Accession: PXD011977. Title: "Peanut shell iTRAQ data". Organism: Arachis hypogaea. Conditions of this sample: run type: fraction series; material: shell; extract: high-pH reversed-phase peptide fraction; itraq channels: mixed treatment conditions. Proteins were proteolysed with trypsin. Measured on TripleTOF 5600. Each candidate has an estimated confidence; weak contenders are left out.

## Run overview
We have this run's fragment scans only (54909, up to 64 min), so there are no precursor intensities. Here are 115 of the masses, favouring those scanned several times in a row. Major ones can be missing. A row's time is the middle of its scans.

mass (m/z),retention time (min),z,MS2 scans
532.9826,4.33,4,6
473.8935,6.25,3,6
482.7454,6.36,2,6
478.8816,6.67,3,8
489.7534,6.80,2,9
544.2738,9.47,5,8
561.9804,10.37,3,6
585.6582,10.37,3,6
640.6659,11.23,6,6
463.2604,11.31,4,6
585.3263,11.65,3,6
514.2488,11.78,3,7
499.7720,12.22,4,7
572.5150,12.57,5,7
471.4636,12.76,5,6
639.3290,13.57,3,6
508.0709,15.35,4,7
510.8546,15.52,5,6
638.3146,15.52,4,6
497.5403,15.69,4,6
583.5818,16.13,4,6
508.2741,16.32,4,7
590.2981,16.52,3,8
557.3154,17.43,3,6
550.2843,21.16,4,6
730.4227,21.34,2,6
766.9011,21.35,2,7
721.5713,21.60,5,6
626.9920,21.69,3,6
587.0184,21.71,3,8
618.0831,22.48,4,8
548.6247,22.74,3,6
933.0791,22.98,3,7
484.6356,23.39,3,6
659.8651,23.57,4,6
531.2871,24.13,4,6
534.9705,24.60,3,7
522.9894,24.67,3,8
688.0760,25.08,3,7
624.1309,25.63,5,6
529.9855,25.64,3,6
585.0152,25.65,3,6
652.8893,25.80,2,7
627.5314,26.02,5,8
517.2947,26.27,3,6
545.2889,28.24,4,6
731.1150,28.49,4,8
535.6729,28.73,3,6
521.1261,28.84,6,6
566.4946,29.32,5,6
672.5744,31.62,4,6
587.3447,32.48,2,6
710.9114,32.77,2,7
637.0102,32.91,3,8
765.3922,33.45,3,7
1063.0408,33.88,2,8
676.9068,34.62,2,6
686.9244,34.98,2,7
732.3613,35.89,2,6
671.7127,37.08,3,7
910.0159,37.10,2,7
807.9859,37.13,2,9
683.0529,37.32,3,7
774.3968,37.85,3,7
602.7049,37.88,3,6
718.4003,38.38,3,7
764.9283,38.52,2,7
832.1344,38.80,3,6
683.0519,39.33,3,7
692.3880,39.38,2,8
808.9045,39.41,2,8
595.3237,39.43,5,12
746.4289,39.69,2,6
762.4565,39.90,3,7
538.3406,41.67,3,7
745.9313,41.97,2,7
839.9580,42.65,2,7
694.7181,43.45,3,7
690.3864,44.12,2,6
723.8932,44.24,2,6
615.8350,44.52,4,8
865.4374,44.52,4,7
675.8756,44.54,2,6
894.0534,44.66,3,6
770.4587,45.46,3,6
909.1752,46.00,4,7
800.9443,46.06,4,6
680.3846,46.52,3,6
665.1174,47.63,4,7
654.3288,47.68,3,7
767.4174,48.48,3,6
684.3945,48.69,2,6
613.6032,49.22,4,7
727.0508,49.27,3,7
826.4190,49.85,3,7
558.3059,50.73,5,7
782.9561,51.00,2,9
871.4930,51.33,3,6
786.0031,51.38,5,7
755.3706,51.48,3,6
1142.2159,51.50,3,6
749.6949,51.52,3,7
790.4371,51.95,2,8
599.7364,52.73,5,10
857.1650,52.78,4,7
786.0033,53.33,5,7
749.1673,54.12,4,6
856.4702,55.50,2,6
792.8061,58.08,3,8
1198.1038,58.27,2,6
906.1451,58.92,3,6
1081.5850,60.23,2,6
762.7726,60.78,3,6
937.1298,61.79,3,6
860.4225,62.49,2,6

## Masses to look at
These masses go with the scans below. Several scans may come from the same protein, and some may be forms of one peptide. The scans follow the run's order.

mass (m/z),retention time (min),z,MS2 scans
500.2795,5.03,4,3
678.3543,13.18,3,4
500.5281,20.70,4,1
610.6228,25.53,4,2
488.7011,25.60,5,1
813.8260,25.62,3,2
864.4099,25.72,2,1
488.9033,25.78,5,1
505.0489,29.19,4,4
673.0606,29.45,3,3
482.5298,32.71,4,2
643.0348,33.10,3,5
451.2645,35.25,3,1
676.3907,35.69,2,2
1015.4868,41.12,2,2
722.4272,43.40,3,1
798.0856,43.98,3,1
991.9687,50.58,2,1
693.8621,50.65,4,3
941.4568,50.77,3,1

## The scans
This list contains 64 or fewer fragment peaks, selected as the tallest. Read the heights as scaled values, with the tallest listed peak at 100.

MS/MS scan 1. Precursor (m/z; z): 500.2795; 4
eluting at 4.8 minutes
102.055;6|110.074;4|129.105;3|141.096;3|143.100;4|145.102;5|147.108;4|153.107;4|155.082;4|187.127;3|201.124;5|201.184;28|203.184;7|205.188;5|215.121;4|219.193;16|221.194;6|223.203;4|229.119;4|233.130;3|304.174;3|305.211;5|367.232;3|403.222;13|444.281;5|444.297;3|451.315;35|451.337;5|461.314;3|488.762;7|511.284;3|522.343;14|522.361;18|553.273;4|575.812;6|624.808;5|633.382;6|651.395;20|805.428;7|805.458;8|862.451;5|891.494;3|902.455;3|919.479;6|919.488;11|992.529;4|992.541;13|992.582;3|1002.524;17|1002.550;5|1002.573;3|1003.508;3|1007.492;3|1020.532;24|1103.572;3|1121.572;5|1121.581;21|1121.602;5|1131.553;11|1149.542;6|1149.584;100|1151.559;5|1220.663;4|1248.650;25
Annotated peaks:
  102.055 imm(E)
  201.124 int. EV-CO
  229.119 int. EV
  305.211 cleaved tag
  403.222 b4++
  451.315 y1+
  461.314 b1+
  522.361 y2+
  633.382 y3-H2O+
  651.395 y3+
  805.458 b4+
  891.494 a6+
  902.455 b6-NH3+
  919.488 b6+
  992.541 a7+
  1002.524 b7-H2O+
  1003.508 b7-NH3+
  1020.532 b7+
  1121.581 a8+
  1131.553 b8-H2O+
  1149.584 b8+
  1248.650 b9+
Peptide: (+304.21)-RTQDGGTEVVEAK(+304.21) (99%)

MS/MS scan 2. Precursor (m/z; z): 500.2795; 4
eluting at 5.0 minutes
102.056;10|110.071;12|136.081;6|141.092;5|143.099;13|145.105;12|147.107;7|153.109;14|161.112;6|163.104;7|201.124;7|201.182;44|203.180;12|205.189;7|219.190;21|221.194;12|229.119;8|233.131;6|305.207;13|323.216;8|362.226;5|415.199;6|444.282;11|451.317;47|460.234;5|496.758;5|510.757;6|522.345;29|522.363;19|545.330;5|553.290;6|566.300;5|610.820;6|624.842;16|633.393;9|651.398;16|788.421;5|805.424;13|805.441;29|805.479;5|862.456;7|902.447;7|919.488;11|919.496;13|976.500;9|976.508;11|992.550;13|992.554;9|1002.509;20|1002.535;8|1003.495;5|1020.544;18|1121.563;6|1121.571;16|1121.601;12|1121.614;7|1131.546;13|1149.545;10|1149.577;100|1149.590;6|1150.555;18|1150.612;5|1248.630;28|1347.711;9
The same precursor as scan 1 and at about the same time. Recurring here: scan 1's b4+, b6+, b7+, b8+, b9+, y1+, y2+ and y3+.
Annotated peaks:
  102.056 imm(E)
  451.317 y1+
  522.363 y2+
  545.330 b2-NH3+
  633.393 y3-H2O+
  651.398 y3+
  788.421 b4-NH3+
  805.441 b4+
  862.456 b5+
  902.447 b6-NH3+
  919.488 b6+
  1002.535 b7-H2O+
  1003.495 b7-NH3+
  1020.544 b7+
  1149.577 b8+
  1248.630 b9+
  1347.711 b10+
Peptide: (+304.21)-RTQDGGTEVVEAK(+304.21) (99%)

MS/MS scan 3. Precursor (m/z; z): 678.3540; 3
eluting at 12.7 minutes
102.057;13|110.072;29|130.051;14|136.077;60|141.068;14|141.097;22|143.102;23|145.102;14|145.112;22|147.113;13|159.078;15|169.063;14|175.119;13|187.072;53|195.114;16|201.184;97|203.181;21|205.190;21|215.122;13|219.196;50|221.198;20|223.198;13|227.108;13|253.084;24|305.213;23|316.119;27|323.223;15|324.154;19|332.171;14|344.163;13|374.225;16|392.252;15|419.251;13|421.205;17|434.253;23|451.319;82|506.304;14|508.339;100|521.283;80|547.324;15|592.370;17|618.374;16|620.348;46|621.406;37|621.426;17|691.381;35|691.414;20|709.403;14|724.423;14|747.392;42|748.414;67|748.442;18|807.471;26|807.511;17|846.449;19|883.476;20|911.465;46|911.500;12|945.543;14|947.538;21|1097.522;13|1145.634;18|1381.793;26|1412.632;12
Annotated peaks:
  136.077 imm(Y)
  392.252 b1+
  451.319 y1+
  508.339 y2+
  521.283 b2+
  592.370 a3+
  620.348 b3+
  621.426 y3+
  691.381 b4+
  748.414 b5+
  807.471 y5+
  883.476 a6+
  911.465 b6+
  1097.522 b8+
  1412.632 b11+
Peptide: (+304.21)-SEVAGYQ(+0.98)GEGELGK(+304.21) (90%); (+304.21)-SEVAGYQGEGELGK(+304.21) via the M+1 peak (5%)
The 1 Da shift has two readings: isotope or deamidation.

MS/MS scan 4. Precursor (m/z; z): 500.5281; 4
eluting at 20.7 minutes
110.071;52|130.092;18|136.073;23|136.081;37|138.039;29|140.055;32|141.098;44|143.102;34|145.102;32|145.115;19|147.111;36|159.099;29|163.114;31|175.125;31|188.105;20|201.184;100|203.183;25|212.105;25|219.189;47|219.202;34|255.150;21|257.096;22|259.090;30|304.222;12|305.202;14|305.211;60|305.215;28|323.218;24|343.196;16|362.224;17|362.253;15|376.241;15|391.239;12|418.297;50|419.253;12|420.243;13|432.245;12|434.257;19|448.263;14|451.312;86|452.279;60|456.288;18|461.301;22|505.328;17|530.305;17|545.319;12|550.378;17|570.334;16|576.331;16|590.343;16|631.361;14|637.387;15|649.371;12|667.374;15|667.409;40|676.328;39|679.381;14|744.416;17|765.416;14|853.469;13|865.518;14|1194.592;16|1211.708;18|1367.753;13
Annotated peaks:
  305.211 cleaved tag
  343.196 y3++
  418.297 b1+
  505.328 b2+
  545.319 b8++
  590.343 y7++
  667.374 y3-H2O+
  765.416 y4-NH3+
Peptide: (+304.21)-ISGSNGRLQPSM(+15.99)K(+304.21) (75%); something else (25%)

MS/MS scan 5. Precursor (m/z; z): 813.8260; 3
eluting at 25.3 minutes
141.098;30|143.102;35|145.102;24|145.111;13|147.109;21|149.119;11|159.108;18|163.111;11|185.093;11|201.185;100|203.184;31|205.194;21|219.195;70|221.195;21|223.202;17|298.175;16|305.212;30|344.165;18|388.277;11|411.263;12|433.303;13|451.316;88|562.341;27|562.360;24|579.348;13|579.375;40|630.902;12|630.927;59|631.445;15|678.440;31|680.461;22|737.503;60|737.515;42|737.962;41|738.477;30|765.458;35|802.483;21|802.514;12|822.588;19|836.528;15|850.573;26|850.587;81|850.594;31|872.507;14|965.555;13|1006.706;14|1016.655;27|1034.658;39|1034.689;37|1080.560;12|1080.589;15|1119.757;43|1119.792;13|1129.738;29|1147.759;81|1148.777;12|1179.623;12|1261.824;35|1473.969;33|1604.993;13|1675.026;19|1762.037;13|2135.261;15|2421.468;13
Annotated peaks:
  298.175 int. LPS
  305.212 cleaved tag
  433.303 y1-H2O+
  451.316 y1+
  562.341 y2-NH3+
  579.375 y2+
  630.927 b6++
  678.440 y3+
  680.461 b7++
  737.515 b1+
  737.962 b8++
  802.483 b9++
  822.588 a2+
  836.528 y5+
  850.594 b2+
  965.555 y6+
  1016.655 b4-H2O+
  1034.689 b4+
  1080.589 y7+
  1129.738 b5-H2O+
  1147.759 b5+
  1675.026 b10+
  1762.037 b11+
Peptide: (+304.21)-K(+304.21)LPSILVDEASVQK(+304.21) (99%)

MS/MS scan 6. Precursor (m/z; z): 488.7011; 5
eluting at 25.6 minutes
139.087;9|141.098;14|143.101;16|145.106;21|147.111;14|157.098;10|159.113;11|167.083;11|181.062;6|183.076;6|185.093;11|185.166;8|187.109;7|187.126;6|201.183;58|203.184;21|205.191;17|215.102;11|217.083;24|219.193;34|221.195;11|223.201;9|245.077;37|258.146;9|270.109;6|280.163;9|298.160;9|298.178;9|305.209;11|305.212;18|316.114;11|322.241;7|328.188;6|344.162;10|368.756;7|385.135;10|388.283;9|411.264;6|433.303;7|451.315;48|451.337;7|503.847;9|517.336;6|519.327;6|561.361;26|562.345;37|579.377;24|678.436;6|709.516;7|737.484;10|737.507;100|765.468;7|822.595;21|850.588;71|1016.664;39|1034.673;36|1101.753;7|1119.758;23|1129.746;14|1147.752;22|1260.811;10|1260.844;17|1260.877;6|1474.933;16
Same neutral mass as scan 5, in a different charge state and at about the same time. Shared peaks include that scan's b1+, b2+, b4+, b5+, y1+, y2+ and y3+.
Annotated peaks:
  215.102 int. VD
  245.077 int. DE
  305.209 cleaved tag
  316.114 int. DEA
  433.303 y1-H2O+
  451.315 y1+
  561.361 y2-H2O+
  562.345 y2-NH3+
  579.377 y2+
  678.436 y3+
  709.516 a1+
  737.507 b1+
  765.468 y4+
  822.595 a2+
  850.588 b2+
  1016.664 b4-H2O+
  1034.673 b4+
  1119.758 a5+
  1129.746 b5-H2O+
  1147.752 b5+
  1260.844 b6+
  1474.933 b8+
Peptide: (+304.21)-K(+304.21)LPSILVDEASVQK(+304.21) (99%)

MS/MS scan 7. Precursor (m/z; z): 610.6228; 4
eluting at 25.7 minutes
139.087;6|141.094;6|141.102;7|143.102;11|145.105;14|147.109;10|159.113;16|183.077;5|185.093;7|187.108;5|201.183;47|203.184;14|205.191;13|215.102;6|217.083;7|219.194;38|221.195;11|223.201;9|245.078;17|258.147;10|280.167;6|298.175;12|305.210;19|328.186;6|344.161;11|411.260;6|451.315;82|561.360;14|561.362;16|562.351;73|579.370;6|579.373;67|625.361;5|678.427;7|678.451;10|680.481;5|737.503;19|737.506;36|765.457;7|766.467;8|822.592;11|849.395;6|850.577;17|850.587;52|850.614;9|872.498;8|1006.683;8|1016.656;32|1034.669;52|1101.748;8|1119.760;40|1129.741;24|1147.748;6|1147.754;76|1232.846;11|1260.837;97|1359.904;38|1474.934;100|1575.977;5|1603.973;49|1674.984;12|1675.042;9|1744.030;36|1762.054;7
Same neutral mass as scan 5, at another charge and at about the same time. Shared peaks include that scan's b1+, b2+, b4+, b5+, b11+, y1+, y2+ and y3+.
Annotated peaks:
  215.102 int. VD
  298.175 int. LPS
  305.210 cleaved tag
  328.186 int. LVD
  411.260 int. LPSI
  451.315 y1+
  561.360 y2-H2O+
  562.351 y2-NH3+
  579.373 y2+
  678.451 y3+
  737.506 b1+
  765.457 y4+
  822.592 a2+
  850.587 b2+
  1006.683 a4+
  1016.656 b4-H2O+
  1034.669 b4+
  1119.760 a5+
  1129.741 b5-H2O+
  1147.754 b5+
  1232.846 a6+
  1260.837 b6+
  1359.904 b7+
  1474.934 b8+
  1575.977 a9+
  1603.973 b9+
  1674.984 b10+
  1744.030 b11-H2O+
  1762.054 b11+
Peptide: (+304.21)-K(+304.21)LPSILVDEASVQK(+304.21) (99%)

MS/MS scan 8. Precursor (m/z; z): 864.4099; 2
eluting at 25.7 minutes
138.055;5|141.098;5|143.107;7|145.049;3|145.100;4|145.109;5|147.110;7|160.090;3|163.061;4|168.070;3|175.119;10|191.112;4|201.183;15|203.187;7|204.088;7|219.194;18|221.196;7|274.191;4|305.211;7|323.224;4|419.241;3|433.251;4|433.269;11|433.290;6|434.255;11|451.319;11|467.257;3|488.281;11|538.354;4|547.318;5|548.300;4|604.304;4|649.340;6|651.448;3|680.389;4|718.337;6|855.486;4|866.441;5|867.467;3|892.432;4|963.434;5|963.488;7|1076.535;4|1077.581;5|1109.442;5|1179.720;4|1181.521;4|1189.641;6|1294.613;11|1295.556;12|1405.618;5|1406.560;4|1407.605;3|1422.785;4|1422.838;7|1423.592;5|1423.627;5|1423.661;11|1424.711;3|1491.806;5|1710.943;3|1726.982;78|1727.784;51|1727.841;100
Annotated peaks:
  175.119 y1+
  305.211 cleaved tag
  433.269 b1+
  488.281 y4+
  718.337 y6+
  1295.556 y10+
Peptide: (+304.21)-QWFEDDDALER (90%)

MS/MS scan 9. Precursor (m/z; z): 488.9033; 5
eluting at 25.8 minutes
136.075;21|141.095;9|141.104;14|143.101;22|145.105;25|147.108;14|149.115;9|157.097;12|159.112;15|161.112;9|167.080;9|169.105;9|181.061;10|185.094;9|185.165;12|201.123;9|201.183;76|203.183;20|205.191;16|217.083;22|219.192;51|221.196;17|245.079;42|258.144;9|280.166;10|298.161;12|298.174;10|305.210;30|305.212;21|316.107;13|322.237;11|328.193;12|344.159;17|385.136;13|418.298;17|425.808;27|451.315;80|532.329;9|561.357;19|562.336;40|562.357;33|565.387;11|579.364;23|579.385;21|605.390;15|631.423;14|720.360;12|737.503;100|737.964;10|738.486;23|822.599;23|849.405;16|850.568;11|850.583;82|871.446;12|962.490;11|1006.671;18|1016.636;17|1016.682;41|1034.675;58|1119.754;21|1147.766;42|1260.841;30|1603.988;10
Annotated peaks:
  258.144 int. ASV
  280.166 int. LPS-H2O
  298.174 int. LPS
  305.210 cleaved tag
  425.808 b2++
  451.315 y1+
  562.357 y2-NH3+
  565.387 b5-H2O++
  579.385 y2+
  737.503 b1+
  737.964 b8++
  822.599 a2+
  850.583 b2+
  1016.682 b4-H2O+
  1034.675 b4+
  1147.766 b5+
  1260.841 b6+
  1603.988 b9+
Peptide: (+304.21)-K(+304.21)LPSILVDEASVQK(+304.21) via the M+1 peak (99%)

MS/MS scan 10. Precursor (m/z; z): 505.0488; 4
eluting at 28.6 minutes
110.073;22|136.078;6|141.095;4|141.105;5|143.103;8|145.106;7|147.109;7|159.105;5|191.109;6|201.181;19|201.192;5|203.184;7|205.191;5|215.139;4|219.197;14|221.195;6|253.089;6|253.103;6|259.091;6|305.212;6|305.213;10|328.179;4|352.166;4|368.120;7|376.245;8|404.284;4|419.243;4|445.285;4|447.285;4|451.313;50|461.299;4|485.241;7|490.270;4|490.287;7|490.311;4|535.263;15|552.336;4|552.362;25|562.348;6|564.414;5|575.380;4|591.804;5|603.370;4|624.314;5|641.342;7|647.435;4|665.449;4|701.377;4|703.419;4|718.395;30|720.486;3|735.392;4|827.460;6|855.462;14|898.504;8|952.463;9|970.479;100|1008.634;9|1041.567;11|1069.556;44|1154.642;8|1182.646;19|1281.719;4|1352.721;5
Annotated peaks:
  110.073 imm(H)
  253.089 int. DH
  305.212 cleaved tag
  376.245 b1+
  451.313 y1+
  490.287 b2+
  552.362 y2+
  575.380 a3+
  603.370 b3+
  641.342 b9++
  647.435 y3-H2O+
  665.449 y3+
  701.377 b4-NH3+
  718.395 b4+
  827.460 a5+
  855.462 b5+
  952.463 b6-H2O+
  970.479 b6+
  1069.556 b7+
  1154.642 a8+
  1182.646 b8+
  1281.719 b9+
  1352.721 b10+
Peptide: (+304.21)-ANLDHDVIVALTK(+304.21) (99%)

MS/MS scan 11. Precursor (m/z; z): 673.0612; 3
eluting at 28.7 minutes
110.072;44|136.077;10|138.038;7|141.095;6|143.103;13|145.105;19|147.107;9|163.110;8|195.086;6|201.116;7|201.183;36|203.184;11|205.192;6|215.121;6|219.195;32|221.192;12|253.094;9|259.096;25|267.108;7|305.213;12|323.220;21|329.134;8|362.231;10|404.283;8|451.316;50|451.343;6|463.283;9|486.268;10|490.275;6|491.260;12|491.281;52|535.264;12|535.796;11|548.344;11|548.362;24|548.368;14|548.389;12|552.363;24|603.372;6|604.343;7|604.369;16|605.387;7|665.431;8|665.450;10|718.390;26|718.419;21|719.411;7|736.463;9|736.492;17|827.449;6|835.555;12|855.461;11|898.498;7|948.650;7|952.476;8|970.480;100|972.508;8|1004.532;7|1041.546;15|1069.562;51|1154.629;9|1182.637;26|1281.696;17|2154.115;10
The same neutral mass as scan 10, at another charge and at about the same time. Recurring here: scan 10's b5+, b6+, b7+, b8+, b9+, y1+, y2+ and y3+.
Annotated peaks:
  110.072 imm(H)
  253.094 int. DH
  305.213 cleaved tag
  451.316 y1+
  552.363 y2+
  603.372 b3+
  665.450 y3+
  718.390 b4+
  736.492 y4+
  835.555 y5+
  855.461 b5+
  948.650 y6+
  952.476 b6-H2O+
  970.480 b6+
  1069.562 b7+
  1182.637 b8+
  1281.696 b9+
Peptide: (+304.21)-ANLDHDVIVALTK(+304.21) (99%)

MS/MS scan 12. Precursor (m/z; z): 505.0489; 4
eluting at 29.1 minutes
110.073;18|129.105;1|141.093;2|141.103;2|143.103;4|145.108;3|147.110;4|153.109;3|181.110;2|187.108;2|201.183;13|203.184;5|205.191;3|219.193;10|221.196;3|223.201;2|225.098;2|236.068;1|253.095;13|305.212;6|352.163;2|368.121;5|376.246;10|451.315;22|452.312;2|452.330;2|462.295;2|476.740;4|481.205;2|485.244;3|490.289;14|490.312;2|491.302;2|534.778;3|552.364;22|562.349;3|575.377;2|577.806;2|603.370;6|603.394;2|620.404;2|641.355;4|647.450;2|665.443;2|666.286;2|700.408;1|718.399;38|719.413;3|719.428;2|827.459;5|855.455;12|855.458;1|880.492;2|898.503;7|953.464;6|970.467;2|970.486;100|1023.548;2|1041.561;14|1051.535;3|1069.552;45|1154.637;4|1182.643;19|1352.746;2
The same precursor as scan 10 and at about the same time. Recurring here: that scan's b6+, b7+, b8+, b9++, b10+, y1+, y2+ and y3+.
Annotated peaks:
  110.073 imm(H)
  305.212 cleaved tag
  368.121 int. DHD
  376.246 b1+
  451.315 y1+
  462.295 a2+
  476.740 b6-H2O++
  490.289 b2+
  552.364 y2+
  575.377 a3+
  603.370 b3+
  641.355 b9++
  665.443 y3+
  718.399 b4+
  827.459 a5+
  855.458 b5+
  953.464 b6-NH3+
  970.486 b6+
  1041.561 a7+
  1051.535 b7-H2O+
  1069.552 b7+
  1154.637 a8+
  1182.643 b8+
  1352.746 b10+
Peptide: (+304.21)-ANLDHDVIVALTK(+304.21) (99%)

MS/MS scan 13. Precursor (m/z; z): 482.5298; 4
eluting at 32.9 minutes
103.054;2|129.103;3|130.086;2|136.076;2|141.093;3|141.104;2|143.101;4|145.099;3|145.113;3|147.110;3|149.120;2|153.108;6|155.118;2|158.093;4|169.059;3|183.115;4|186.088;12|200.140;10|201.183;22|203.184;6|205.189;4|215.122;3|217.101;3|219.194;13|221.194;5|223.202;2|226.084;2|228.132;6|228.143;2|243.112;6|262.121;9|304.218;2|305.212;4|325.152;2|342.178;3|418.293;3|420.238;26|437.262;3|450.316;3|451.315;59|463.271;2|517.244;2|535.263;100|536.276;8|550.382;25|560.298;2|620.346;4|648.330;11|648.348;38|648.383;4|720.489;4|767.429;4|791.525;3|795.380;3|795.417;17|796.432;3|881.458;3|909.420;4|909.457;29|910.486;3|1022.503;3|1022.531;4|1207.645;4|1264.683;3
Annotated peaks:
  158.093 int. NA-CO
  186.088 int. NA
  200.140 int. NI-CO
  228.132 int. NI
  305.212 cleaved tag
  342.178 int. NIN
  420.238 b1+
  451.315 y1+
  535.263 b2+
  550.382 y2+
  620.346 a3+
  648.348 b3+
  720.489 y4+
  791.525 y5+
  795.417 b4+
  881.458 a5+
  909.457 b5+
  1022.531 b6+
Peptide: (+304.21)-DDLFNINAGIVK(+304.21) (99%)

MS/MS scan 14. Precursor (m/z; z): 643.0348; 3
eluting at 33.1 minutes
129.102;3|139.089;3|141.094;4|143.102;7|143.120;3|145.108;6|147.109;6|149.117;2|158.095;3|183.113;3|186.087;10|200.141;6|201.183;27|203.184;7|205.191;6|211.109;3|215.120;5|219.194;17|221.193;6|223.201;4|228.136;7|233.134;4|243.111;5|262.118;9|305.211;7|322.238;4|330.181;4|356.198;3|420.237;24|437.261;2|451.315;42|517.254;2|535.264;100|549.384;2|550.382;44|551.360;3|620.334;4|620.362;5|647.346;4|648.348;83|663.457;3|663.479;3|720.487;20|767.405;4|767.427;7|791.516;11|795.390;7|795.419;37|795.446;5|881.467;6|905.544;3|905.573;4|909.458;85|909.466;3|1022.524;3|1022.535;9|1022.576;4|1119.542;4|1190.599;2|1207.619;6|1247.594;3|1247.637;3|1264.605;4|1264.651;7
The same neutral mass as scan 13, in a different charge state and at about the same time. Shared peaks include that scan's b3+, b4+, b5+, b6+, y1+, y2+, y4+ and y5+.
Annotated peaks:
  186.087 int. NA
  262.118 int. FN
  305.211 cleaved tag
  420.237 b1+
  451.315 y1+
  517.254 b2-H2O+
  535.264 b2+
  550.382 y2+
  620.362 a3+
  648.348 b3+
  663.479 y3+
  720.487 y4+
  791.516 y5+
  795.419 b4+
  881.467 a5+
  905.573 y6+
  909.466 b5+
  1022.535 b6+
  1119.542 b7-NH3+
  1190.599 b8-NH3+
  1207.619 b8+
  1247.637 b9-NH3+
  1264.651 b9+
Peptide: (+304.21)-DDLFNINAGIVK(+304.21) (99%)

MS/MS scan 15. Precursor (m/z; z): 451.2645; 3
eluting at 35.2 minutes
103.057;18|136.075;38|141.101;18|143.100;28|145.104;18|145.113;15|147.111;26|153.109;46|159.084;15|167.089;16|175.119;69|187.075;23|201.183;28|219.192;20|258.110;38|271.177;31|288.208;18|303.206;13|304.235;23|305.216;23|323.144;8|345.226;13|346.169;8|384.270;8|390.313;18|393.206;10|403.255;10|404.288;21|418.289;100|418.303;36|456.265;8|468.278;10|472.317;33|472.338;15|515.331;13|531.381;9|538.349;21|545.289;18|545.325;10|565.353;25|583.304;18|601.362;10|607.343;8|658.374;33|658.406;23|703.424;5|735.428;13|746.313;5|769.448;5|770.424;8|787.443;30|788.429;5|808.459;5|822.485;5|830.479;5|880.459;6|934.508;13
Annotated peaks:
  175.119 y1+
  258.110 int. GEA
  271.177 y2-NH3+
  288.208 y2+
  305.216 cleaved tag
  384.270 y3-NH3+
  418.303 b1+
  472.317 y4+
  601.362 y5+
  787.443 y7+
  880.459 b5+
  934.508 y8+
Peptide: (+304.21)-IFEGEALLR (95%)

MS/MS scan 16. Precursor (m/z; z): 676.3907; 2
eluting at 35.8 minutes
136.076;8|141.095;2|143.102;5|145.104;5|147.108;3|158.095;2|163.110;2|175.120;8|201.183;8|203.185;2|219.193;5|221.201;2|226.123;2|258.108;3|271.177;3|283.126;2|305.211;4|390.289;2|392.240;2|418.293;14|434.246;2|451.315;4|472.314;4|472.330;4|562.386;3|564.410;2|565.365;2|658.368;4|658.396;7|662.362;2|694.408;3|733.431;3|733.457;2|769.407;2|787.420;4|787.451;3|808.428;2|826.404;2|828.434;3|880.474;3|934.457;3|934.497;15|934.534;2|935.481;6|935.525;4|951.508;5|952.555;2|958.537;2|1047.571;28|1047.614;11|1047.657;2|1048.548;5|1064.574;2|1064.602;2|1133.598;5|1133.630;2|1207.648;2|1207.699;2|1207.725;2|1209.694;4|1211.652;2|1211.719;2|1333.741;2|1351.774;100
The same neutral mass as scan 15, at another charge. Recurring here: that scan's b1+, b5+, y1+ and y8+.
Annotated peaks:
  158.095 y1-NH3+
  175.120 y1+
  258.108 int. GEA
  271.177 y2-NH3+
  305.211 cleaved tag
  418.293 b1+
  472.330 y4+
  565.365 b2+
  658.396 y6+
  694.408 b3+
  733.431 b4-H2O+
  769.407 y7-H2O+
  787.420 y7+
  880.474 b5+
  934.497 y8+
  951.508 b6+
  1064.602 b7+
Peptide: (+304.21)-IFEGEALLR (99%)

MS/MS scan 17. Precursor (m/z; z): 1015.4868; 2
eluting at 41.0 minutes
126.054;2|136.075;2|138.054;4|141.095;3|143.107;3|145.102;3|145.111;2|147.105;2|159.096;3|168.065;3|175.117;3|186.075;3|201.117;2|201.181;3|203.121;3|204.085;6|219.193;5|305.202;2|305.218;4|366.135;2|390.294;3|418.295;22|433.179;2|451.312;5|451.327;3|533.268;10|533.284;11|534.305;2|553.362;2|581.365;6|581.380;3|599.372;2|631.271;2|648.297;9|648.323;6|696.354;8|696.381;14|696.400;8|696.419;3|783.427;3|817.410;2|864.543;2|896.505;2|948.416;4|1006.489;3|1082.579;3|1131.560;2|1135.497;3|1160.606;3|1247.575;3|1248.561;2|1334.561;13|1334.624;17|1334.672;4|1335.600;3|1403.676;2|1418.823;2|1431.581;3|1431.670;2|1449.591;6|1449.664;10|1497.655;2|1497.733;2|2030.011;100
Annotated peaks:
  136.075 imm(Y)
  175.117 y1+
  418.295 b1+
  533.284 y4+
  553.362 a2+
  581.365 b2+
  648.323 y5+
  696.381 b3+
  783.427 b4+
  896.505 b5+
  948.416 y8+
  1006.489 prec-H2O++
  1082.579 b6+
  1247.575 y10+
  1334.624 y11+
  1449.664 y12+
  1497.733 b10+
Peptide: (+304.21)-IYN(+0.98)SLWNADDWATR (99%)

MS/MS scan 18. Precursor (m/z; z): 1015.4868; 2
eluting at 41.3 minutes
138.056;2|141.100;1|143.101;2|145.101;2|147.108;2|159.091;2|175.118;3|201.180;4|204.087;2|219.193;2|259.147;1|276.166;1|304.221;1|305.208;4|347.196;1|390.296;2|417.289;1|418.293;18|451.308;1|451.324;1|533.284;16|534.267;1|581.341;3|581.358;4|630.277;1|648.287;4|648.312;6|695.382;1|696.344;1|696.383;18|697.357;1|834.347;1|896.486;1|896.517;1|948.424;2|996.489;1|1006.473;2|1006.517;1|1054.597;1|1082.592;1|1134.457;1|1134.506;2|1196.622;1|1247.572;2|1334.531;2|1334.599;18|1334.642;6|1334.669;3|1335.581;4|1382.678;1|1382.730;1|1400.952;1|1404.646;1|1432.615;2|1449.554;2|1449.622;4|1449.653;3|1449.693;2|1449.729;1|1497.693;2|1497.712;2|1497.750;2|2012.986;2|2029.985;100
Same precursor as scan 17 and at about the same time. Recurring here: scan 17's b10+, y1+, y4+, y5+, y8+, y10+, y11+ and y12+.
Annotated peaks:
  159.091 imm(W)
  175.118 y1+
  276.166 y2+
  390.296 a1+
  418.293 b1+
  533.284 y4+
  581.358 b2+
  648.312 y5+
  696.383 b3+
  896.517 b5+
  948.424 y8+
  1082.592 b6+
  1134.506 y9+
  1196.622 b7+
  1247.572 y10+
  1334.599 y11+
  1382.678 b9+
  1432.615 y12-NH3+
  1449.653 y12+
  1497.712 b10+
  2029.985 prec+
Peptide: (+304.21)-IYN(+0.98)SLWNADDWATR (99%)

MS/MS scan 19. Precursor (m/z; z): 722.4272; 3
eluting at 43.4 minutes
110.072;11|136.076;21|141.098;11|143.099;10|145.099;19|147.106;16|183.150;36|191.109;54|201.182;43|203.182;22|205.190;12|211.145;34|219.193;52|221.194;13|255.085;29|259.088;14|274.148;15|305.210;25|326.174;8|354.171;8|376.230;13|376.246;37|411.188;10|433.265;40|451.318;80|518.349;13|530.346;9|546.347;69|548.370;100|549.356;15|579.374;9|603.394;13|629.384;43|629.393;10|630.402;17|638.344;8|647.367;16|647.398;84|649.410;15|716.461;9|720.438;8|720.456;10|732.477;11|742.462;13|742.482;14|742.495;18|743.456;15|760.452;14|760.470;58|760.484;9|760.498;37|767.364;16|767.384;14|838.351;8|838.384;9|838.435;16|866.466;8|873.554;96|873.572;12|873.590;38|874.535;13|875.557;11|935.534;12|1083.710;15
Annotated peaks:
  305.210 cleaved tag
  376.246 b1+
  433.265 b2+
  451.318 y1+
  518.349 a3+
  546.347 b3+
  548.370 y2+
  629.393 b4-H2O+
  647.398 b4+
  649.410 y3+
  720.456 y4+
  742.482 b5-H2O+
  760.484 b5+
  873.572 b6+
  935.534 y6+
  1083.710 b8+
Peptide: (+304.21)-AGITILPLFSQATPK(+304.21) (90%)

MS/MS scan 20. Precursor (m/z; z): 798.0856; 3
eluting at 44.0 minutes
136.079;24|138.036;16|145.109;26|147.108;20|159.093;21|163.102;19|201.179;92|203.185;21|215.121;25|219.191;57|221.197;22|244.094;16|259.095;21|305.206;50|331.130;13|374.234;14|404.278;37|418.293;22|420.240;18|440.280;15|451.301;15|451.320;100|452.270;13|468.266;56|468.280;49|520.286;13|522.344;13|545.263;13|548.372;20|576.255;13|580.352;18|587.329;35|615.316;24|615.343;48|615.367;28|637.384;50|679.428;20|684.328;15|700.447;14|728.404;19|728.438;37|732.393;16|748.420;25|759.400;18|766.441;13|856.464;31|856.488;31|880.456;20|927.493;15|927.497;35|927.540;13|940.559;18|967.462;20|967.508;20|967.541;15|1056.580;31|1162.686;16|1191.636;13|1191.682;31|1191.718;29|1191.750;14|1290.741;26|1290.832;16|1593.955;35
Annotated peaks:
  136.079 imm(Y)
  159.093 imm(W)
  331.130 int. SDQ
  440.280 a1+
  451.320 y1+
  468.280 b1+
  615.343 b2+
  700.447 a3+
  728.438 b3+
  748.420 y3-NH3+
  856.488 b4+
  880.456 y12-H2O++
  927.540 b5+
  967.508 y5+
  1056.580 b6+
  1191.636 y7-NH3+
Peptide: (+304.21)-YFLQAEQQLSDQWK(+304.21) (99%)

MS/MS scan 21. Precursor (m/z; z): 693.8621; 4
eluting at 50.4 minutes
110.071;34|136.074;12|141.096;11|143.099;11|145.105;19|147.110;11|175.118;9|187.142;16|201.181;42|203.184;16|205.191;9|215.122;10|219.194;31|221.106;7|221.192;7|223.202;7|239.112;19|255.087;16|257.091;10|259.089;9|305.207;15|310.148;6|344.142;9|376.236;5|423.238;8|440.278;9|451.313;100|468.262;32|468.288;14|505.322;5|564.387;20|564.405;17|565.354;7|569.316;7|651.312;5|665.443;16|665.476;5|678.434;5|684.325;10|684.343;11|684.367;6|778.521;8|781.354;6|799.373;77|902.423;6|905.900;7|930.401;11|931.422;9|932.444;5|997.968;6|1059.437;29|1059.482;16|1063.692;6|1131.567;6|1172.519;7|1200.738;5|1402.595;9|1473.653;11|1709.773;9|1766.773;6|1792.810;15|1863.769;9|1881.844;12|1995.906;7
Annotated peaks:
  110.071 imm(H)
  136.074 imm(Y)
  239.112 int. HT
  305.207 cleaved tag
  310.148 int. HTA
  344.142 int. LDD
  440.278 a1+
  451.313 y1+
  468.262 b1+
  564.405 y2+
  569.316 b2+
  665.443 y3+
  684.343 b3+
  778.521 y4+
  781.354 b4-H2O+
  799.373 b4+
  905.900 b13++
  930.401 b5+
  997.968 b15++
  1059.437 b6+
  1063.692 y7+
  1172.519 b7+
  1200.738 y8+
  1402.595 b9+
  1473.653 b10+
  1709.773 b12+
  1792.810 b13-H2O+
  1881.844 b14+
Peptide: (+304.21)-YTDDMELDDAVHTAILTLK(+304.21) (99%)

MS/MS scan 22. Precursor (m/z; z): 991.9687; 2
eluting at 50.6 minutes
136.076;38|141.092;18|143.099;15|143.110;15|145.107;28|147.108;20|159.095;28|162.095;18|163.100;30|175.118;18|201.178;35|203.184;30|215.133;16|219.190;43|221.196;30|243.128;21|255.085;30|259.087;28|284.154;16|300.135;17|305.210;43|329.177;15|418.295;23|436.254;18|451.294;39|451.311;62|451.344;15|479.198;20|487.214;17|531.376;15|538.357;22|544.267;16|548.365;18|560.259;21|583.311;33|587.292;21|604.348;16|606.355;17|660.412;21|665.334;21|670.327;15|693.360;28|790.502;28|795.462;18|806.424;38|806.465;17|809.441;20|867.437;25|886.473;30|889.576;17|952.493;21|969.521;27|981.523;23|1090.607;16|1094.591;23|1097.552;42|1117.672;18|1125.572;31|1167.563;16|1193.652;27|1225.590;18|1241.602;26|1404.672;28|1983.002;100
Annotated peaks:
  136.076 imm(Y)
  305.210 cleaved tag
  436.254 b1+
  693.360 b3+
  806.424 b4+
  952.493 b5-NH3+
  969.521 b5+
  1097.552 b7+
  1167.563 b8-NH3+
  1241.602 b9+
  1404.672 b10+
Peptide: (+304.21)-MQEIYGASGYFLEGN (98%)

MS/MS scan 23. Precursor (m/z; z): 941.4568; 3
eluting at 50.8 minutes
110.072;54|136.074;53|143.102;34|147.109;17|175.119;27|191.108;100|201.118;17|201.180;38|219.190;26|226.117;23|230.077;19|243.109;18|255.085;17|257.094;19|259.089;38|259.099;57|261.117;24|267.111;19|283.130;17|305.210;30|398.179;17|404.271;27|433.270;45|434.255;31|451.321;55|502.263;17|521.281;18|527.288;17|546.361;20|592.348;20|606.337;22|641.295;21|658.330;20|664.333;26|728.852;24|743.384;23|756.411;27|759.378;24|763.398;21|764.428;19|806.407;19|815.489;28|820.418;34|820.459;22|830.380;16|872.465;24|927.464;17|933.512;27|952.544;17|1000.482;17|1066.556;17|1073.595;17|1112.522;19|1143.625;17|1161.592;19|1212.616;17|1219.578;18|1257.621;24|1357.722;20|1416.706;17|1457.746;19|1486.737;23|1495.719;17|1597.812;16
Annotated peaks:
  110.072 imm(H)
  175.119 y1+
  305.210 cleaved tag
  433.270 b1+
  502.263 y4+
  546.361 b2+
  664.333 b9++
  728.852 b10++
  759.378 y6+
  815.489 b5+
  872.465 y7+
  952.544 b6+
  1212.616 b8+
  1495.719 y12+
Peptide: (+304.21)-QIPTAHEMDEFFAEIEQAQQR (99%)

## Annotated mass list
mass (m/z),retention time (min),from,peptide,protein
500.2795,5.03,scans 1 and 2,(+304.21)-RTQDGGTEVVEAK(+304.21),Malate dehydrogenase (A0A445A3S6)
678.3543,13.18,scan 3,(+304.21)-SEVAGYQ(+0.98)GEGELGK(+304.21),Malate dehydrogenase (A0A445A3S6)
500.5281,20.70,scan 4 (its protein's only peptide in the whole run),(+304.21)-ISGSNGRLQPSM(+15.99)K(+304.21) (uncertain),"histidine kinase (A0A445C2S5), if the peptide is right (rests on one peptide)"
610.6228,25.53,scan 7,(+304.21)-K(+304.21)LPSILVDEASVQK(+304.21),Proteasome alpha-type subunits domain-containing protein (A0A445CH21)
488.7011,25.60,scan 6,(+304.21)-K(+304.21)LPSILVDEASVQK(+304.21),Proteasome alpha-type subunits domain-containing protein (A0A445CH21)
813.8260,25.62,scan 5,(+304.21)-K(+304.21)LPSILVDEASVQK(+304.21),Proteasome alpha-type subunits domain-containing protein (A0A445CH21)
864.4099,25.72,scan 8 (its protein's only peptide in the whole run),(+304.21)-QWFEDDDALER,"Zeaxanthin epoxidase, chloroplastic (A0A445AQE0) (rests on one peptide)"
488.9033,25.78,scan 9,(+304.21)-K(+304.21)LPSILVDEASVQK(+304.21) via the M+1 peak,Proteasome alpha-type subunits domain-containing protein (A0A445CH21)
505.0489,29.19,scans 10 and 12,(+304.21)-ANLDHDVIVALTK(+304.21),Malate dehydrogenase (A0A445A3S6)
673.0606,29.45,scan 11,(+304.21)-ANLDHDVIVALTK(+304.21),Malate dehydrogenase (A0A445A3S6)
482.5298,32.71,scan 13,(+304.21)-DDLFNINAGIVK(+304.21),Malate dehydrogenase (A0A445A3S6)
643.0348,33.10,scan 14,(+304.21)-DDLFNINAGIVK(+304.21),Malate dehydrogenase (A0A445A3S6)
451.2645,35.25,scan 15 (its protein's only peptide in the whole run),(+304.21)-IFEGEALLR,Uncharacterized protein (A0A445B116) (rests on one peptide)
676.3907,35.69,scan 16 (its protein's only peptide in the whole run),(+304.21)-IFEGEALLR,Uncharacterized protein (A0A445B116) (rests on one peptide)
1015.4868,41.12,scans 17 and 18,(+304.21)-IYN(+0.98)SLWNADDWATR,Xyloglucan endotransglucosylase/hydrolase (A0A444YRT1)
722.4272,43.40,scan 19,(+304.21)-AGITILPLFSQATPK(+304.21),Malate dehydrogenase (A0A445A3S6)
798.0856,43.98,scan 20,(+304.21)-YFLQAEQQLSDQWK(+304.21),Xaa-Pro aminopeptidase P (A0A444Z9S5)
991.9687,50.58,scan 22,(+304.21)-MQEIYGASGYFLEGN,Xaa-Pro aminopeptidase P (A0A444Z9S5)
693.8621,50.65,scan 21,(+304.21)-YTDDMELDDAVHTAILTLK(+304.21),Proteasome alpha-type subunits domain-containing protein (A0A445CH21)
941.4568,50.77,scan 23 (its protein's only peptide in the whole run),(+304.21)-QIPTAHEMDEFFAEIEQAQQR,Cyclin-dependent kinase inhibitor (A0A444XR01) (rests on one peptide)

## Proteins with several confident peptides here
- Scans 1, 2, 3, 10, 11, 12, 13, 14 and 19: 5 peptides of Malate dehydrogenase (Ahy_B03g066347, A0A445A3S6). These scans cover residues 84-97, 120-131 and 210-250 of its 345 residues.
- Scans 5, 6, 7, 9 and 21: 2 peptides of Proteasome alpha-type subunits domain-containing protein (Ahy_A07g036828, A0A445CH21). These scans cover residues 131-144 and 258-276 of its 315 residues.
- Scans 20 and 22: 2 peptides of Xaa-Pro aminopeptidase P (Ahy_B05g079414, A0A444Z9S5). These scans cover residues 70-83 and 371-385 of its 679 residues.